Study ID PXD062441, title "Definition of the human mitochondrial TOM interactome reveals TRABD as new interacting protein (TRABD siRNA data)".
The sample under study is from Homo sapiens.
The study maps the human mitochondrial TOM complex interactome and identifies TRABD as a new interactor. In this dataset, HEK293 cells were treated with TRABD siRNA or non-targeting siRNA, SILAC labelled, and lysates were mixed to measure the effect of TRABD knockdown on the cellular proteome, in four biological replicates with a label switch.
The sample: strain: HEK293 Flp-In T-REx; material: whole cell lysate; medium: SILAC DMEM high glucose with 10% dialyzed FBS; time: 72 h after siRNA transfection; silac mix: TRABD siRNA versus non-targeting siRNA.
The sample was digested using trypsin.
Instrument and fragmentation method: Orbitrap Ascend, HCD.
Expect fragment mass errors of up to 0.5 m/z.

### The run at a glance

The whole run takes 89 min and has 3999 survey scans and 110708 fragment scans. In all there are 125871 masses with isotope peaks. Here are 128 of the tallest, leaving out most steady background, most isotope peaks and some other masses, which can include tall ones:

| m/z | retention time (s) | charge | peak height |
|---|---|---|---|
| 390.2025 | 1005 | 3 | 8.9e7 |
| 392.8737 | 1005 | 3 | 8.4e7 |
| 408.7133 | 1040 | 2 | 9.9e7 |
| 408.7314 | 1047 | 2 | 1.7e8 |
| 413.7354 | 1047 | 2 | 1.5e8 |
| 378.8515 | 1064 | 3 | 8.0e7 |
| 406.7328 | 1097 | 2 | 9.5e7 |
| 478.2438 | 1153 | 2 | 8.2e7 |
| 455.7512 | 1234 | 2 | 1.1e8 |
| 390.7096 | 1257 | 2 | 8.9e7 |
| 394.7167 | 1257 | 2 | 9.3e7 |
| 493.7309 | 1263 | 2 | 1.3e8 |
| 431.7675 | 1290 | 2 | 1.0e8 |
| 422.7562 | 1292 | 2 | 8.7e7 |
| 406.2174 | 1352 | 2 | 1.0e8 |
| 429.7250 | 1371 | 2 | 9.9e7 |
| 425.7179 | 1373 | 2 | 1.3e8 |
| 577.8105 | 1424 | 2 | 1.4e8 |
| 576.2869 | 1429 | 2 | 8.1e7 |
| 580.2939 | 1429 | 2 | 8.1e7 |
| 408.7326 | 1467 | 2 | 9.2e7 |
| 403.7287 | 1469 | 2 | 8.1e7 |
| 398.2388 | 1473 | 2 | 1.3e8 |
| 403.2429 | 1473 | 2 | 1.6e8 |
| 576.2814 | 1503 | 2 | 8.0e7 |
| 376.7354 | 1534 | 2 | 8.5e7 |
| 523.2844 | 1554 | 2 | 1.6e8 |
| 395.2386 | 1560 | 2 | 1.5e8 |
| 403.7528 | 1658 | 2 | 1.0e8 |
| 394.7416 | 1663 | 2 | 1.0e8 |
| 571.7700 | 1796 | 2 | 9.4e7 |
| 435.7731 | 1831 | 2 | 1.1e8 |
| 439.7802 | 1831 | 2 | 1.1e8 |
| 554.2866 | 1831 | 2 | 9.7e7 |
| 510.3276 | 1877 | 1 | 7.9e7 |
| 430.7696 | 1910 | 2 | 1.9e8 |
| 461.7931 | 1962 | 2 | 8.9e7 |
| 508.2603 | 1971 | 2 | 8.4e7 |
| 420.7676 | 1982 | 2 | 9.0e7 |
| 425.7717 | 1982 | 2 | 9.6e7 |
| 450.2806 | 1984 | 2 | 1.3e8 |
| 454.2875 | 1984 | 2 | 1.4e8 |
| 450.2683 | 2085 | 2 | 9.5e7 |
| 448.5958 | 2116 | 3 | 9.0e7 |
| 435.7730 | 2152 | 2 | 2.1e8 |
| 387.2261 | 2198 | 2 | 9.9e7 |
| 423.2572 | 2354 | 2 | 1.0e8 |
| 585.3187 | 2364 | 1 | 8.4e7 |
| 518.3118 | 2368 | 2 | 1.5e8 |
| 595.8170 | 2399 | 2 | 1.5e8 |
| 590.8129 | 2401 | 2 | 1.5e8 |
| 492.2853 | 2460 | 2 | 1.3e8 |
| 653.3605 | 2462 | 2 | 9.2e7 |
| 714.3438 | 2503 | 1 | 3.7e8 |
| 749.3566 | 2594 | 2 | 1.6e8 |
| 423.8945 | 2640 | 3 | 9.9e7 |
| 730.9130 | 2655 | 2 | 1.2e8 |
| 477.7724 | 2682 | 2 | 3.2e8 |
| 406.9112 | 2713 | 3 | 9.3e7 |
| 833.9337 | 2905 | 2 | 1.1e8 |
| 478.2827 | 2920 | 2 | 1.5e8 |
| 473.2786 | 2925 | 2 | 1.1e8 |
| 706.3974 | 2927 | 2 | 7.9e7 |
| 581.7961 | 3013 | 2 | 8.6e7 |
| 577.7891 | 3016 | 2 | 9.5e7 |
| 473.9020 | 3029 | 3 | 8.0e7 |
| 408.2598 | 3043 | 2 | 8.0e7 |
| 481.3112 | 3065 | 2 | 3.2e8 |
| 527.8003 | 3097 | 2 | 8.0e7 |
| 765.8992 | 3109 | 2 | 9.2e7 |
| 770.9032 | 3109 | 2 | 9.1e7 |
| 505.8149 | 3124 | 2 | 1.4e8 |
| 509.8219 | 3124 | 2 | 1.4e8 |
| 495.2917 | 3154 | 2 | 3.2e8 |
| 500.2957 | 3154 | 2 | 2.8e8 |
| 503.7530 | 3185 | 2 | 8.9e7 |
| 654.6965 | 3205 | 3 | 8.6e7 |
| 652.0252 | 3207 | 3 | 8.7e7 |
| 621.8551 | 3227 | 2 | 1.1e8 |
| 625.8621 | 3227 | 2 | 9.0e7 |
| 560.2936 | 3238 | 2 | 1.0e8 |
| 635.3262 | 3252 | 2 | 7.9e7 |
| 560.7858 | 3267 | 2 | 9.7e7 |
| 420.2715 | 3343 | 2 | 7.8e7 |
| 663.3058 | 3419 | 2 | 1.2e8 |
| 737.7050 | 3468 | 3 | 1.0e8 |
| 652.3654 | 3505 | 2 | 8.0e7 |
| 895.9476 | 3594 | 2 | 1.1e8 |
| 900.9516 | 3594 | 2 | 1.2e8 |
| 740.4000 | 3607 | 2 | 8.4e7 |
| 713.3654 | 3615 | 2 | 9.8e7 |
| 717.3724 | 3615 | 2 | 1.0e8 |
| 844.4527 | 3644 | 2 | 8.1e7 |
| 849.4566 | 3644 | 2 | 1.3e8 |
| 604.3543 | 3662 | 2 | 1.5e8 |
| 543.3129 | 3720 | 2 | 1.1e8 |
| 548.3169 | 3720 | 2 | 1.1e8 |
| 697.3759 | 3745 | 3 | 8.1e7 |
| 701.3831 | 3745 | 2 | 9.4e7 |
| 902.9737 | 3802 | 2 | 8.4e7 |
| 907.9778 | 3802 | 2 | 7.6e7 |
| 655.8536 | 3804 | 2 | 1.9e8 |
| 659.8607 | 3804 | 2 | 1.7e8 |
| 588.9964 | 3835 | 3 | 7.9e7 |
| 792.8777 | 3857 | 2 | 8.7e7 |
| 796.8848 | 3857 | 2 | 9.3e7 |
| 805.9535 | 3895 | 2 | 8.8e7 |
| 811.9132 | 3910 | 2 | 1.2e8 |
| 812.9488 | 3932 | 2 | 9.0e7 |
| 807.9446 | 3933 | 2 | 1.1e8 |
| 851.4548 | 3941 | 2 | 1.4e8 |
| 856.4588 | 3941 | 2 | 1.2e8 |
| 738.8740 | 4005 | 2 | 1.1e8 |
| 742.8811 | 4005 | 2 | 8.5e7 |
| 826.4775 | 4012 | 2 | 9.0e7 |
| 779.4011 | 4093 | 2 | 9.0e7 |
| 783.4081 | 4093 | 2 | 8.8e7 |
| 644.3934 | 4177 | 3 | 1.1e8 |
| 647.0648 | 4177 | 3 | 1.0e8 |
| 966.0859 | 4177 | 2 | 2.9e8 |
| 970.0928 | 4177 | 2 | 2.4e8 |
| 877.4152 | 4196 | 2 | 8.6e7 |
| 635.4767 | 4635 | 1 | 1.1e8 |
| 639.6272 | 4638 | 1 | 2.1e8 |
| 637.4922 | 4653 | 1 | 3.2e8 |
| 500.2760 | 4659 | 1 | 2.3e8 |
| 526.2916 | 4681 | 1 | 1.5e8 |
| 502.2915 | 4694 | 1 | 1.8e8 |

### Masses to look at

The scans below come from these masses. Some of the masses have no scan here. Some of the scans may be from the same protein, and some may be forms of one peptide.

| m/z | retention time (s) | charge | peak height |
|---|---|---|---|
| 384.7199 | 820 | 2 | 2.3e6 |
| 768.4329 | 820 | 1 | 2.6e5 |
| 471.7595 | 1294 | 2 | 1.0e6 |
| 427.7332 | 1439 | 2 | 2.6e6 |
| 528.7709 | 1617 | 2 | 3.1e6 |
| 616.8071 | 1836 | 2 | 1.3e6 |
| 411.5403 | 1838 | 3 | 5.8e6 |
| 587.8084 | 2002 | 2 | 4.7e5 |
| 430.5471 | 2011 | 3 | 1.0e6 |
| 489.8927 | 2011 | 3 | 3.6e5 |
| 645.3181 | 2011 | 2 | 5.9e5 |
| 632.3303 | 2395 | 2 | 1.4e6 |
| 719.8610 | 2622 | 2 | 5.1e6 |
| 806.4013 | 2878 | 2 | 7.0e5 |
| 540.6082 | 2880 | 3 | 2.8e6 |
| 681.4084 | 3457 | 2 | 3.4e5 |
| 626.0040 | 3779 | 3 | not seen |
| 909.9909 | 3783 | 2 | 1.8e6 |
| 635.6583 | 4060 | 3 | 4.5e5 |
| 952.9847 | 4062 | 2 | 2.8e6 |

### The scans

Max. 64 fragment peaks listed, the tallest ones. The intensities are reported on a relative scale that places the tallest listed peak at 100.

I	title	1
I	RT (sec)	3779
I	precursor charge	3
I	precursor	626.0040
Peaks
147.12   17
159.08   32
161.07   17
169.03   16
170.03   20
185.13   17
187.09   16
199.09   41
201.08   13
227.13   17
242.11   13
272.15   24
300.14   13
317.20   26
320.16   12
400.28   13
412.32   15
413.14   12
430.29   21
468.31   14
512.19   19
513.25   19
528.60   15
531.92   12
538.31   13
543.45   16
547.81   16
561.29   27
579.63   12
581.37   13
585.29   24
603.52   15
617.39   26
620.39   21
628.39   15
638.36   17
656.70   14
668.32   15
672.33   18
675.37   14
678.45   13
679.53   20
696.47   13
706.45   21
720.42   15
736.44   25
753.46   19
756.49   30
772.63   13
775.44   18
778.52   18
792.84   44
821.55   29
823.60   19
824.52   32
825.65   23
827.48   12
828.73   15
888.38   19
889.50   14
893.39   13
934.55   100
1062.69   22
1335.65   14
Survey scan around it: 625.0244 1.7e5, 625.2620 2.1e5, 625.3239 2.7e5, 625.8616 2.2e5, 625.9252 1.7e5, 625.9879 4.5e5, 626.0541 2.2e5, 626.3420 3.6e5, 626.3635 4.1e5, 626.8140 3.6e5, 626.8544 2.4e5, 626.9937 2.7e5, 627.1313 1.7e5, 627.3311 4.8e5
Ion assignments:
147.12 → y1
199.09 → a2
227.13 → b2
400.28 → a5
531.92 → y15 3+
581.37 → y4 or y10 2+
628.39 → b7
638.36 → y5
668.32 → y12 2+
753.46 → y14 2+
775.44 → y6
888.38 → y7
1335.65 → y12
Rank 1: ILGSGISSSSVLHGM(cam)VFK
Certainty: tentative
Not ruled out: ILGSGISSSSVLH(cam)GMVFK, speculative

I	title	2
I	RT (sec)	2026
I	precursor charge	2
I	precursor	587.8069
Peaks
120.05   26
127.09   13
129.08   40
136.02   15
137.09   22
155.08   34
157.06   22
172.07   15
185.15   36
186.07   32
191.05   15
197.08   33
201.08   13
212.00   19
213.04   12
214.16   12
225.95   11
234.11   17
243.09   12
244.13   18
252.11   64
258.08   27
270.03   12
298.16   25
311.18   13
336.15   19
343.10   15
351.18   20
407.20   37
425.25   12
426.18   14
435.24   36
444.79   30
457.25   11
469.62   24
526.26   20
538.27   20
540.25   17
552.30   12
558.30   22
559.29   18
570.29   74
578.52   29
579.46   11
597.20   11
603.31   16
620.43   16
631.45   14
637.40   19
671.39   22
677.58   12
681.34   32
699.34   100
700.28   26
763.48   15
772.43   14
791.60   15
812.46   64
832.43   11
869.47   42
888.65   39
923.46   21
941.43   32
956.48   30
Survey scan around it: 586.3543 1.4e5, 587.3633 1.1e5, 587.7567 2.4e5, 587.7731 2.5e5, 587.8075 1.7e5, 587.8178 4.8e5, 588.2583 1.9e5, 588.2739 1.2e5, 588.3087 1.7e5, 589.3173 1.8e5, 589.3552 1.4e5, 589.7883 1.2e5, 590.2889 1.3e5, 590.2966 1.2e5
Ion assignments:
120.05 → imm F
185.15 → y1
191.05 → a2
201.08 → b2-H2O
336.15 → y6 2+
343.10 → y3
435.24 → y8 2+
457.25 → y4
552.30 → y5-H2O or y10 2+
570.29 → y5
671.39 → y6
772.43 → y7
832.43 → b8
869.47 → y8
956.48 → y9
Rank 1: AFSPTTINTGR(+10)
Certainty: firm

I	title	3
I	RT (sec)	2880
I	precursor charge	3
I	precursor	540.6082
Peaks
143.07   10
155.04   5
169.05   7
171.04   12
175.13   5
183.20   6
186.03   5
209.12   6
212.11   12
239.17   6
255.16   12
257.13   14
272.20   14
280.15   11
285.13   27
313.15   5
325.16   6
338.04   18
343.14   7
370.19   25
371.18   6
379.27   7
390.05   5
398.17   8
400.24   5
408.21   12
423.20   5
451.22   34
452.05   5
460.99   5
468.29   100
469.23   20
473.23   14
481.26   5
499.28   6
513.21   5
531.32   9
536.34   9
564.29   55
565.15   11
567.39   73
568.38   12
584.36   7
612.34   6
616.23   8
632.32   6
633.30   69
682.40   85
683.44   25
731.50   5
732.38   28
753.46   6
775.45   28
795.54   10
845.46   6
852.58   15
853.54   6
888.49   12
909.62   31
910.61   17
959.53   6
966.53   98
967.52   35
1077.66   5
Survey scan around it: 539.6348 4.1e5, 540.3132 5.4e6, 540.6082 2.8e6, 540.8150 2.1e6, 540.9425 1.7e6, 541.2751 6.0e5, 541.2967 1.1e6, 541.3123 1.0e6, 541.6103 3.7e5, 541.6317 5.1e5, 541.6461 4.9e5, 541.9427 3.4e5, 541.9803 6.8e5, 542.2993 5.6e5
Ion assignments:
155.04 → y1
313.15 → y3
338.04 → b3
379.27 → b7-H2O 2+
451.22 → b4
452.05 → b4 isotope
473.23 → y4
536.34 → a5
564.29 → b5
565.15 → b5 isotope
616.23 → y5-NH3
633.30 → y5
732.38 → y6
775.45 → b7
845.46 → y7
888.49 → b8
959.53 → y8
Rank 1: AHEILPNLVC(cam)C(cam)SAK(+8)
Certainty: firm

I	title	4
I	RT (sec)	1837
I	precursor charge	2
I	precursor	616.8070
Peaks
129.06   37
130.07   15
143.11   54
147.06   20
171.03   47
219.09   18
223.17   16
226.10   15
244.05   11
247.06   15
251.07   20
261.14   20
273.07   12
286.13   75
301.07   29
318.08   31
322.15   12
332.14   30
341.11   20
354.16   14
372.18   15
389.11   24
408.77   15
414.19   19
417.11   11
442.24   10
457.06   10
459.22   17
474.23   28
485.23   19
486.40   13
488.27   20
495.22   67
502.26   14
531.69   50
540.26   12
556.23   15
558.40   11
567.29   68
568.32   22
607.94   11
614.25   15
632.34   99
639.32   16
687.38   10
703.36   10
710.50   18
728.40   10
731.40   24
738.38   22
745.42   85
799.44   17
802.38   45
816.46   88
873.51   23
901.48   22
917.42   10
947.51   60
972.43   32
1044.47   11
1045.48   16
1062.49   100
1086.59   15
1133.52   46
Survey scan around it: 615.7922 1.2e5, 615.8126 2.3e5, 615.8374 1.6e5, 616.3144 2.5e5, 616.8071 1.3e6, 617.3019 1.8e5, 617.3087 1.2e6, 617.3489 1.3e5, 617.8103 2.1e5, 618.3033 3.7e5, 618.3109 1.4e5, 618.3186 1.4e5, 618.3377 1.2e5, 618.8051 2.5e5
Ion assignments:
129.06 → y1-H2O
143.11 → a2
147.06 → y1
171.03 → b2
261.14 → y2
286.13 → b3
332.14 → y3
389.11 → a4
408.77 → y7 2+
417.11 → b4
474.23 → y8 2+
488.27 → b5
495.22 → y4
531.69 → y9 2+
567.29 → y10 2+
607.94 → precursor-H2O 2+
632.34 → y5
728.40 → y6-NH3
738.38 → b7
745.42 → y6
799.44 → y7-NH3
816.46 → y7
901.48 → b8
947.51 → y8
972.43 → b9
1044.47 → y9-H2O
1045.48 → y9-NH3
1062.49 → y9
1086.59 → b10
1133.52 → y10
Rank 1: VADMALHYANK
Certainty: firm

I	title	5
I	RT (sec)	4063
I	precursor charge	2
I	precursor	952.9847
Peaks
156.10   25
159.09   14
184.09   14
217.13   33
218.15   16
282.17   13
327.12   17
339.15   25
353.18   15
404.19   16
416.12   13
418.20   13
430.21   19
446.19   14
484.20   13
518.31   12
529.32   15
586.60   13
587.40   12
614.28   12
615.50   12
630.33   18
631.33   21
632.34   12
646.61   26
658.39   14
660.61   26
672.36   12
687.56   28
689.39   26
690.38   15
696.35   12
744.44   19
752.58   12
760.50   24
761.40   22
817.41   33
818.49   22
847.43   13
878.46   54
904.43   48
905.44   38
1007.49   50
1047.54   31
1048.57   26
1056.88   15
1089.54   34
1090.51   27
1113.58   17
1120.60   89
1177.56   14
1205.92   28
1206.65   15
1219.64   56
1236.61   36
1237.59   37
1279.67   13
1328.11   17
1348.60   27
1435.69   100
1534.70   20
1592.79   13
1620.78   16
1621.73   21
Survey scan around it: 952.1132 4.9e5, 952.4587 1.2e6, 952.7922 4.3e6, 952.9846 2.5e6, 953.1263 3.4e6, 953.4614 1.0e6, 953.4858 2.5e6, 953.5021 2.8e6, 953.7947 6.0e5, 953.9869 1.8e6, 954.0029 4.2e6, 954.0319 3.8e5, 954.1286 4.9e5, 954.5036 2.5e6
Ion assignments:
327.12 → y2-H2O
353.18 → b4-H2O
416.12 → y3
529.32 → y4
658.39 → y5
878.46 → y7
1007.49 → y8
1120.60 → y9
1219.64 → y10
1348.60 → y11
1435.69 → y12
1534.70 → y13
1621.73 → y14
Rank 1: IGLSVSEVIEGYEIAC(cam)R(+10)
Certainty: firm

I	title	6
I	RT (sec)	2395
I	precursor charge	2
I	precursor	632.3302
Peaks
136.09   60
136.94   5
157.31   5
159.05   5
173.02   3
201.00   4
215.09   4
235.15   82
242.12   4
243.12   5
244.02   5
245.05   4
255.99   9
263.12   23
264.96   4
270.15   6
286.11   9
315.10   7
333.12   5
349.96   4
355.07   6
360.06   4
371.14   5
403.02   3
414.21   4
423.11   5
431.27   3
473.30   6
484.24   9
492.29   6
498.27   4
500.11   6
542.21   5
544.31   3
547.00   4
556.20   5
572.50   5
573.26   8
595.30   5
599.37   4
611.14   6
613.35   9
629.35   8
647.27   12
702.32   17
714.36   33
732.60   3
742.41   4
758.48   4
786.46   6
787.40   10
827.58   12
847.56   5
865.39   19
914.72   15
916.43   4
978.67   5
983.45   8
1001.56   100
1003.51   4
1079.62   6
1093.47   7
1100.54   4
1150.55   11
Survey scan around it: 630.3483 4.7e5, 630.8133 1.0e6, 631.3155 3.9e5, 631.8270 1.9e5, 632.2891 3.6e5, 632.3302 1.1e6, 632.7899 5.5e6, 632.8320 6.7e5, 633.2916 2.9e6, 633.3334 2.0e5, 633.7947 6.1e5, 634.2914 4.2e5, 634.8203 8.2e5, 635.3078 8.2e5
Ion assignments:
235.15 → a2
242.12 → y2
263.12 → b2
414.21 → y7 2+
484.24 → y4
595.30 → y5-H2O
613.35 → y5
714.36 → y6
827.58 → y7
983.45 → y9-H2O
1001.56 → y9
1100.54 → y10
Rank 1: YVSSLTEEISK(+8)
Certainty: firm

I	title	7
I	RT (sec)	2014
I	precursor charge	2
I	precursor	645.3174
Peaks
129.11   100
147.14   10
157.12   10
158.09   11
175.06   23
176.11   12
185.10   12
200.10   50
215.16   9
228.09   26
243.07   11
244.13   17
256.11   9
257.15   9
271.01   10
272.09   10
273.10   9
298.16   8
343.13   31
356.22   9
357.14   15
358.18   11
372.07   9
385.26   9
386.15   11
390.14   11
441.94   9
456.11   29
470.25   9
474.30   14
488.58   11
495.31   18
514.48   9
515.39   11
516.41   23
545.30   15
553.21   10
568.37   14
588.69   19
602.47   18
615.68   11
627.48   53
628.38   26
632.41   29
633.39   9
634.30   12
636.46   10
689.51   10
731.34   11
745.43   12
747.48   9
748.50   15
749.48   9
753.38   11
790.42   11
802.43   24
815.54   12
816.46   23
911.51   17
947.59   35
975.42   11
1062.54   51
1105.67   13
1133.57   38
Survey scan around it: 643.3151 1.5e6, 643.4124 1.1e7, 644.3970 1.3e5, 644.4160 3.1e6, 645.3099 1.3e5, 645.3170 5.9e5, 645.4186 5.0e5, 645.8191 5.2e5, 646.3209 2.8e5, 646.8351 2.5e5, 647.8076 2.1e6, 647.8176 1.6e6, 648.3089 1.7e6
Against scan 4, this peptide measures about 57.02 Da heavier. The peaks in common include scan 4's y1, y4, y5, y6, y7, y8, y9 and y10. Moved by the same mass: that scan's b2 to 228.09, b3 to 343.13, b5 to 545.30.
Ion assignments:
129.11 → a1
147.14 → y1
157.12 → b1
200.10 → a2
228.09 → b2
244.13 → y2-NH3
343.13 → b3
474.30 → b4 or y8 2+
495.31 → y4
545.30 → b5
632.41 → y5
633.39 → y5 isotope
636.46 → precursor-H2O 2+
745.43 → y6
816.46 → y7
947.59 → y8
1062.54 → y9
1133.57 → y10
Rank 1: (cam)-VADMALHYANK
Certainty: good

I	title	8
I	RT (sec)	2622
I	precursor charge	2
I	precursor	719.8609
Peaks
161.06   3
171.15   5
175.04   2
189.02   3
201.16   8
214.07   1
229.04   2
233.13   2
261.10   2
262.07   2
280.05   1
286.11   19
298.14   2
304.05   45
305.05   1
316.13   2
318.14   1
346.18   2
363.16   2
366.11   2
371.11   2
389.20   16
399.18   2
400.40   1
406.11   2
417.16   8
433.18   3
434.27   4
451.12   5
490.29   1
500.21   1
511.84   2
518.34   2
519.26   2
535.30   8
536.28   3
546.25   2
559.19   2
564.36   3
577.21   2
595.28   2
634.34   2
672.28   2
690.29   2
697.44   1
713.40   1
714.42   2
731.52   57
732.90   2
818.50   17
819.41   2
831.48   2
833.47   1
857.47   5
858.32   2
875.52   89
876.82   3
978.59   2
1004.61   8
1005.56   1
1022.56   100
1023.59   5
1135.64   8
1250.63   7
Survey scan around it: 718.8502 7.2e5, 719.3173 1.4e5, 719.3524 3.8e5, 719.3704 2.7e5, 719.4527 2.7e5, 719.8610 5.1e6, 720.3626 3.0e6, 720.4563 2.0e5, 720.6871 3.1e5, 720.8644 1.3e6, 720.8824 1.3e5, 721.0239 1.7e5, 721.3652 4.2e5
Ion assignments:
161.06 → a2
171.15 → b2-H2O
175.04 → y1
189.02 → b2
286.11 → b3-H2O
304.05 → b3
363.16 → y3
389.20 → a4
399.18 → b4-H2O
434.27 → y4
535.30 → y5
546.25 → b5-H2O
564.36 → b5
634.34 → y6
731.52 → y7
818.50 → y8
819.41 → y8 isotope
857.47 → y9-H2O
858.32 → y9-H2O isotope
875.52 → y9
1004.61 → y10-H2O
1022.56 → y10
1023.59 → y10 isotope
1135.64 → y11
1250.63 → y12
Rank 1: TSDIFGSPVTATSR
Certainty: firm

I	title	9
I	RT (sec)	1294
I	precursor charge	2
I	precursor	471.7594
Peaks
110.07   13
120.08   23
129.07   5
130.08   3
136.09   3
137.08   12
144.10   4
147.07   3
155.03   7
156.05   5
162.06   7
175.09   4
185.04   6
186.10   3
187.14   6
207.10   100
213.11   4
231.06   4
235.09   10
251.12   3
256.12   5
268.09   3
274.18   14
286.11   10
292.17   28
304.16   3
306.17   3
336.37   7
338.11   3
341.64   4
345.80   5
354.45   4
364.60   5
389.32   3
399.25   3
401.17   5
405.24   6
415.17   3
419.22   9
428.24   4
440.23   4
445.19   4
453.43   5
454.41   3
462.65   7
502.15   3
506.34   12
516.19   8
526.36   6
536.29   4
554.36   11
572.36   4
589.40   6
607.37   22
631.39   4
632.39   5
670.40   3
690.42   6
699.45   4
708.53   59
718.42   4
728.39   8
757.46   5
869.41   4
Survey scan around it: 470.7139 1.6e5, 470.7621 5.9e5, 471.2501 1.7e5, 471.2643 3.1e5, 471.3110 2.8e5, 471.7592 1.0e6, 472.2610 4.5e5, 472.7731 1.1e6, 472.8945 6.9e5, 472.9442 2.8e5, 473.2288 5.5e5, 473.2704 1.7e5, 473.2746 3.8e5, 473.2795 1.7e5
Ion assignments:
110.07 → imm H
120.08 → imm F
137.08 → y1-H2O
155.03 → y1
207.10 → a2
235.09 → b2
274.18 → y2-H2O
292.17 → y2
405.24 → y3
419.22 → b4-H2O
506.34 → y4
589.40 → y5-H2O
607.37 → y5
690.42 → y6-H2O
708.53 → y6
Rank 1: SFTTTIHK(+8)
Certainty: firm

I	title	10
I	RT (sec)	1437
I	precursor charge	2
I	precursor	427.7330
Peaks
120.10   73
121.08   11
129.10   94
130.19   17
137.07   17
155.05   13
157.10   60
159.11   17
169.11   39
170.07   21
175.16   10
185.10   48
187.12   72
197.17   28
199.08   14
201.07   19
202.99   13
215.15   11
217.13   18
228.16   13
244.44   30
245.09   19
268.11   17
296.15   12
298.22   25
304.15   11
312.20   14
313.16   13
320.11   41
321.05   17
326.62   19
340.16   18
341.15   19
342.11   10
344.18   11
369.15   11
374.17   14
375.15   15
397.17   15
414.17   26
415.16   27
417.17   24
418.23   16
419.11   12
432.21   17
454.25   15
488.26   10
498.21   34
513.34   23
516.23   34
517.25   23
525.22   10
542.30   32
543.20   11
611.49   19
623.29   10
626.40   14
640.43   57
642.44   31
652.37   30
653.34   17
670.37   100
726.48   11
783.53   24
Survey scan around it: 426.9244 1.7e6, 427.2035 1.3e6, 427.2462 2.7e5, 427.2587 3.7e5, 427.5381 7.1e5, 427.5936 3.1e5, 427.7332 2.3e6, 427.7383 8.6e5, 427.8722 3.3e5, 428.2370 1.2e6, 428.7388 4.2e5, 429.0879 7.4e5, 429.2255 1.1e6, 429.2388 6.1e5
Ion assignments:
157.10 → a2
185.10 → y1 or b2
296.15 → b3-NH3
298.22 → y2
313.16 → b3
525.22 → y4-NH3
542.30 → y4
543.20 → y4 isotope
652.37 → b6-H2O
670.37 → y5
783.53 → y6
Rank 1: AIQDEIR(+10)
Certainty: good

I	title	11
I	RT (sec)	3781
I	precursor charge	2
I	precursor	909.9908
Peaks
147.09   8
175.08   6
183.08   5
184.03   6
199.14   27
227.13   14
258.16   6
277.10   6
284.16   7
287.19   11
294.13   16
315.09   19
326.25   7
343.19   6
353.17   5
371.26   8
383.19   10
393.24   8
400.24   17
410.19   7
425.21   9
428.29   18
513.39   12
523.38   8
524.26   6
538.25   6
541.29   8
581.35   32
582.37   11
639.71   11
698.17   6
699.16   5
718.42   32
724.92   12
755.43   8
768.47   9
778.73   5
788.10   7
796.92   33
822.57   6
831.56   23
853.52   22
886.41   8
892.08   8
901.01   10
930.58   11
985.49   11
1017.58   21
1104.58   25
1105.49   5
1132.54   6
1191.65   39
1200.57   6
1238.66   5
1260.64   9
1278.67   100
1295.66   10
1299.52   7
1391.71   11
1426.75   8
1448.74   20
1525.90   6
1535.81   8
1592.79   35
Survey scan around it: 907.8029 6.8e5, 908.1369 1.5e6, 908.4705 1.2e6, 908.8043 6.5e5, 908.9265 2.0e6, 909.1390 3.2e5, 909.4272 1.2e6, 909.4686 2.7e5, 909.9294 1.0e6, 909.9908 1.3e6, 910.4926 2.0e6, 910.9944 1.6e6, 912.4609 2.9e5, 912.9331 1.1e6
Ion assignments:
147.09 → y1
199.14 → a2
227.13 → b2
277.10 → y2-NH3
284.16 → b3
294.13 → y2
343.19 → a4
353.17 → b4-H2O
371.26 → b4
393.24 → y3
400.24 → a5
410.19 → b5-H2O
428.29 → b5
513.39 → a6
523.38 → b6-H2O
524.26 → y4
541.29 → b6
581.35 → y5
582.37 → y5 isotope
639.71 → y12 2+ or b14-H2O 2+
718.42 → y6
724.92 → y14 2+
768.47 → y15 2+
788.10 → y16-H2O 2+
796.92 → y16 2+
831.56 → y7
853.52 → y17 2+
901.01 → precursor-H2O 2+
930.58 → y8
1017.58 → y9
1104.58 → y10
1105.49 → y10 isotope
1191.65 → y11
1238.66 → b13
1260.64 → y12-H2O
1278.67 → y12
1295.66 → b14
1391.71 → y13
1426.75 → b15
1448.74 → y14
1525.90 → b16
1535.81 → y15
1592.79 → y16
Rank 1: ILGSGISSSSVLHGMVFK
Certainty: firm

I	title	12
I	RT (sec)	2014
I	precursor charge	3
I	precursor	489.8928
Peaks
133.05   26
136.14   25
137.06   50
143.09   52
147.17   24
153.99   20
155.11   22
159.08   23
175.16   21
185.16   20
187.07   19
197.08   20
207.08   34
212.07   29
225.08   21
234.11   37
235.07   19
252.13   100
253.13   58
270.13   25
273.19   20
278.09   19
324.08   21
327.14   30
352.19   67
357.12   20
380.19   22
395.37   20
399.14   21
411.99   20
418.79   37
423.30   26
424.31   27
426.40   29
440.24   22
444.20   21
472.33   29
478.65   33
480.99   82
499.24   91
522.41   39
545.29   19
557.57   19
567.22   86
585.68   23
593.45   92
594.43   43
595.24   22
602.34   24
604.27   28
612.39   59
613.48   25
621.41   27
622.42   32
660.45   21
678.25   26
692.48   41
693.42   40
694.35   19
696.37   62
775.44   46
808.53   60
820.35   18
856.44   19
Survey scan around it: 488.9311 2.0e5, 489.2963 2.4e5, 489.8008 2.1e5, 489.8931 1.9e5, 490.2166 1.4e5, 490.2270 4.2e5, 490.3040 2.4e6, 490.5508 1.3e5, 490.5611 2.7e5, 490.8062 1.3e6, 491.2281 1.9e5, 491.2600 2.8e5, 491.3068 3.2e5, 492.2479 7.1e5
Ion assignments:
155.11 → y1
225.08 → a2
252.13 → y2
352.19 → b3
499.24 → b4
567.22 → y5
612.39 → b5
613.48 → b5 isotope
696.37 → y6
856.44 → y7
Rank 1: DHVFLC(cam)EGEEPK(+8)
Certainty: firm

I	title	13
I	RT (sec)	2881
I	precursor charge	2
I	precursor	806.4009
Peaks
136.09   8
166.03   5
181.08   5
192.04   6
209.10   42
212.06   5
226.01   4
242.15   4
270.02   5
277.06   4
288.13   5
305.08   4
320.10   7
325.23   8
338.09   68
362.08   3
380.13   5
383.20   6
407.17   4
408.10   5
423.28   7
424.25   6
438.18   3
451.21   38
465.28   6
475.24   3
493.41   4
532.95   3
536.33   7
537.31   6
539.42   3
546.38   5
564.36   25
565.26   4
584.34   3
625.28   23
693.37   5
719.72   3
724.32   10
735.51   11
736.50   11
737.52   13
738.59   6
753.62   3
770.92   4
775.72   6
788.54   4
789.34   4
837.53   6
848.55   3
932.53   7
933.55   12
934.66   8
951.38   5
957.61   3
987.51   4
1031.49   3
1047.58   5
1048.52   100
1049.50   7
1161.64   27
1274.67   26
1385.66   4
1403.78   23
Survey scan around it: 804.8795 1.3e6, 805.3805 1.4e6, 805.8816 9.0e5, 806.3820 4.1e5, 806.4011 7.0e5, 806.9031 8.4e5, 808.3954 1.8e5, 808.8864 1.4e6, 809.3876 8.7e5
Compared with scan 3, this peptide measures about 8.02 Da lighter. The peaks in common include scan 3's b3, b4 and b5. Moved by the same mass: scan 3's y3 to 305.08, y4 to 465.28, y5 to 625.28, y6 to 724.32, y7 to 837.53.
Ion assignments:
181.08 → a2
192.04 → b2-NH3
209.10 → b2
288.13 → y3-NH3
305.08 → y3
320.10 → b3-H2O
338.09 → b3
423.28 → a4
451.21 → b4
465.28 → y4
536.33 → a5
546.38 → b5-H2O
564.36 → b5
565.26 → b5 isotope
625.28 → y5
724.32 → y6
770.92 → y13 2+
837.53 → y7
933.55 → y8-H2O
934.66 → y8-H2O isotope
951.38 → y8
987.51 → b9
1031.49 → y9-NH3
1048.52 → y9
1049.50 → y9 isotope
1161.64 → y10
1274.67 → y11
1385.66 → y12-H2O
1403.78 → y12
Rank 1: AHEILPNLVC(cam)C(cam)SAK
Certainty: firm

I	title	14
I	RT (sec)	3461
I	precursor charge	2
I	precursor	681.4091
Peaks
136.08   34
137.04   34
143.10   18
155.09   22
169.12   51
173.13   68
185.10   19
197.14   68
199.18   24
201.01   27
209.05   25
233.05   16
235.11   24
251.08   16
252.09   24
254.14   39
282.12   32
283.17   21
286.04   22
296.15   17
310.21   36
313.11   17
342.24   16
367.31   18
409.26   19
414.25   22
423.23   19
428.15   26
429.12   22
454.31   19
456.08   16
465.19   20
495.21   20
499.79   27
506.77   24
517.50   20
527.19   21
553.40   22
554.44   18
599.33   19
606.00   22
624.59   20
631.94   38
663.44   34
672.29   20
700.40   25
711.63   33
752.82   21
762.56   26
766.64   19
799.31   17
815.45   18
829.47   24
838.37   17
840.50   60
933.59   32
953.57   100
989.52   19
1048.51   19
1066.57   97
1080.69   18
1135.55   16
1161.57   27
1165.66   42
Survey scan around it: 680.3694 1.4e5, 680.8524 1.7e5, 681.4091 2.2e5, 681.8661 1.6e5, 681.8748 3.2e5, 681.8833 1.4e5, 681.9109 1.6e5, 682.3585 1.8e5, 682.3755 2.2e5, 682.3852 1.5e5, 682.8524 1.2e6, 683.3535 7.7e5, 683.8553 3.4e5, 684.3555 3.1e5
Ion assignments:
155.09 → y1
169.12 → a2
197.14 → b2
254.14 → y2
296.15 → b3
367.31 → y3
409.26 → b4
454.31 → y4
631.94 → y11 2+
672.29 → precursor-H2O 2+
840.50 → y7
953.57 → y8
1066.57 → y9
1080.69 → a10
1165.66 → y10
Rank 1: VPVLLEEQSIVK(+8)
Certainty: firm

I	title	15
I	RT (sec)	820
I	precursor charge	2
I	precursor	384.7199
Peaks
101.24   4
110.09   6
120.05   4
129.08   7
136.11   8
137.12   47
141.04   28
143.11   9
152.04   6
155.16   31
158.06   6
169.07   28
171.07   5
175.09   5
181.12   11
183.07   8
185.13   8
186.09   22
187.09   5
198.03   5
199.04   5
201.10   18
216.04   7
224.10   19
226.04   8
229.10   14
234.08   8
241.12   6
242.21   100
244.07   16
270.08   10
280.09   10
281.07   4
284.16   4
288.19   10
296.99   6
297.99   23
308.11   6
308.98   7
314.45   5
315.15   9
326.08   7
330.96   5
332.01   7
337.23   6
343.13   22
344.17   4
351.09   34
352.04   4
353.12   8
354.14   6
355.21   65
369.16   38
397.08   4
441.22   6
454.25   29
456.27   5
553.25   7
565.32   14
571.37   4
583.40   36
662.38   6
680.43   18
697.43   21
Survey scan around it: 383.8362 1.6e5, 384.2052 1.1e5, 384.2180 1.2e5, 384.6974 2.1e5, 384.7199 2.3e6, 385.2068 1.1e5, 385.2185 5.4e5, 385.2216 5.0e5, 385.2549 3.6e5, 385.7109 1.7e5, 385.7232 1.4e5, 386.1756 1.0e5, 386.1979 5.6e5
Ion assignments:
137.12 → y1-H2O
155.16 → y1
158.06 → a2
169.07 → b2-NH3
186.09 → b2
224.10 → y2-H2O
242.21 → y2
315.15 → b3
337.23 → y3-H2O
355.21 → y3
454.25 → y4
565.32 → y5-H2O
583.40 → y5
680.43 → y6-NH3
697.43 → y6
Rank 1: ANEVISK(+8)
Certainty: firm

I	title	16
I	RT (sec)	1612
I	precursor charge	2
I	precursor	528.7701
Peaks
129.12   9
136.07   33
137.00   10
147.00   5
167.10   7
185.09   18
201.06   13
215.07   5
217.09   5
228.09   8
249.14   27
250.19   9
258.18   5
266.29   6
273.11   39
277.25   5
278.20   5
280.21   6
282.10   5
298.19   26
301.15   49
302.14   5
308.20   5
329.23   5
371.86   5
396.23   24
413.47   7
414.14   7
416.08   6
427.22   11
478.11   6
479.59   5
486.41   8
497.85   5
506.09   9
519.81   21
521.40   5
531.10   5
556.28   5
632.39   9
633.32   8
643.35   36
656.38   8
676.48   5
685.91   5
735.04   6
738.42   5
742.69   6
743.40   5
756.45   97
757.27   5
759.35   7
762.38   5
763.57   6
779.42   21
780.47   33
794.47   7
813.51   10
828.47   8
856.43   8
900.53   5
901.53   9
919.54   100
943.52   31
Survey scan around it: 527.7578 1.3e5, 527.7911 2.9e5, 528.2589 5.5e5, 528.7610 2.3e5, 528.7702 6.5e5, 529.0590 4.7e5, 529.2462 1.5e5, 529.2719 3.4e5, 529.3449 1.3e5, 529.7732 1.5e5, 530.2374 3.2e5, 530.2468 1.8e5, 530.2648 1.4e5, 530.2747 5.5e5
Ion assignments:
136.07 → imm Y
167.10 → y1-H2O
185.09 → y1
273.11 → a2
280.21 → y2-H2O
298.19 → y2
301.15 → b2
396.23 → b3-H2O
414.14 → b3
427.22 → y3
519.81 → precursor-H2O 2+
556.28 → y4
643.35 → y5
738.42 → y6-H2O
756.45 → y6
757.27 → y6 isotope
759.35 → b6
901.53 → y7-H2O
919.54 → y7
Rank 1: HYLSEELR(+10)
Certainty: firm

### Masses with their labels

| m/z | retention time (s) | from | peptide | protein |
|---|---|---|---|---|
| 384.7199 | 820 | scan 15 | ANEVISK(+8) | CCT8 |
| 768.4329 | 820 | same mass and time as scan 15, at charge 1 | ANEVISK(+8) | CCT8 |
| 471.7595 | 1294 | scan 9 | SFTTTIHK(+8) | MAD2L1 |
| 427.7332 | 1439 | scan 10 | AIQDEIR(+10) | MAD2L1 (or a close relative) |
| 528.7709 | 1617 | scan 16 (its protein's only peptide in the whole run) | HYLSEELR(+10) | MEPCE (rests on one peptide) |
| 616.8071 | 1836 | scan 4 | VADMALHYANK | CCT8 |
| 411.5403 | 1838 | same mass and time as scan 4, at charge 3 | VADMALHYANK | CCT8 |
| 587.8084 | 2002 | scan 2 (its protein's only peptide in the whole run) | AFSPTTINTGR(+10) | SEC61A2 (rests on one peptide) |
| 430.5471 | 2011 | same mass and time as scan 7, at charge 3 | (cam)-VADMALHYANK | CCT8 |
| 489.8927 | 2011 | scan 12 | DHVFLC(cam)EGEEPK(+8) | JPT2 |
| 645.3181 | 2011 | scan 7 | (cam)-VADMALHYANK | CCT8 |
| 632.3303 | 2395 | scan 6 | YVSSLTEEISK(+8) | LMAN1 |
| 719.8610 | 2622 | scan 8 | TSDIFGSPVTATSR | JPT2 |
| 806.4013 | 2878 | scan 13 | AHEILPNLVC(cam)C(cam)SAK | CCT8 |
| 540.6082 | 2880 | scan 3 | AHEILPNLVC(cam)C(cam)SAK(+8) | CCT8 |
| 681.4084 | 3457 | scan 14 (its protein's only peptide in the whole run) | VPVLLEEQSIVK(+8) | CTPS2 (rests on one peptide) |
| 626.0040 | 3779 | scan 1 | ILGSGISSSSVLHGM(cam)VFK (uncertain) | CCT8, if the peptide is right |
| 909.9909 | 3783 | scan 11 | ILGSGISSSSVLHGMVFK | CCT8 |
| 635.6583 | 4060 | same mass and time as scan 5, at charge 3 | IGLSVSEVIEGYEIAC(cam)R(+10) | CCT8 |
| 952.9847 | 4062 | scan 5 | IGLSVSEVIEGYEIAC(cam)R(+10) | CCT8 |

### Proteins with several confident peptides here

- Scans 3, 4, 5, 7, 11, 13 and 15: 5 peptides of T-complex protein 1 subunit theta (CCT8, P50990). These scans cover residues 121-137, 139-152, 207-224, 297-307 and 460-466 of its 548 residues. Scan 1 may belong here too.
- Scans 8 and 12: 2 peptides of Jupiter microtubule associated homolog 2 (JPT2, Q9H910). These scans cover residues 91-104 and 113-124 of its 190 residues.
- Scans 9 and 10: 2 peptides of Mitotic spindle assembly checkpoint protein MAD2A (MAD2L1, Q13257). These scans cover residues 123-129 and 185-192 of its 205 residues. 1 of the peptides could also come from a close relative.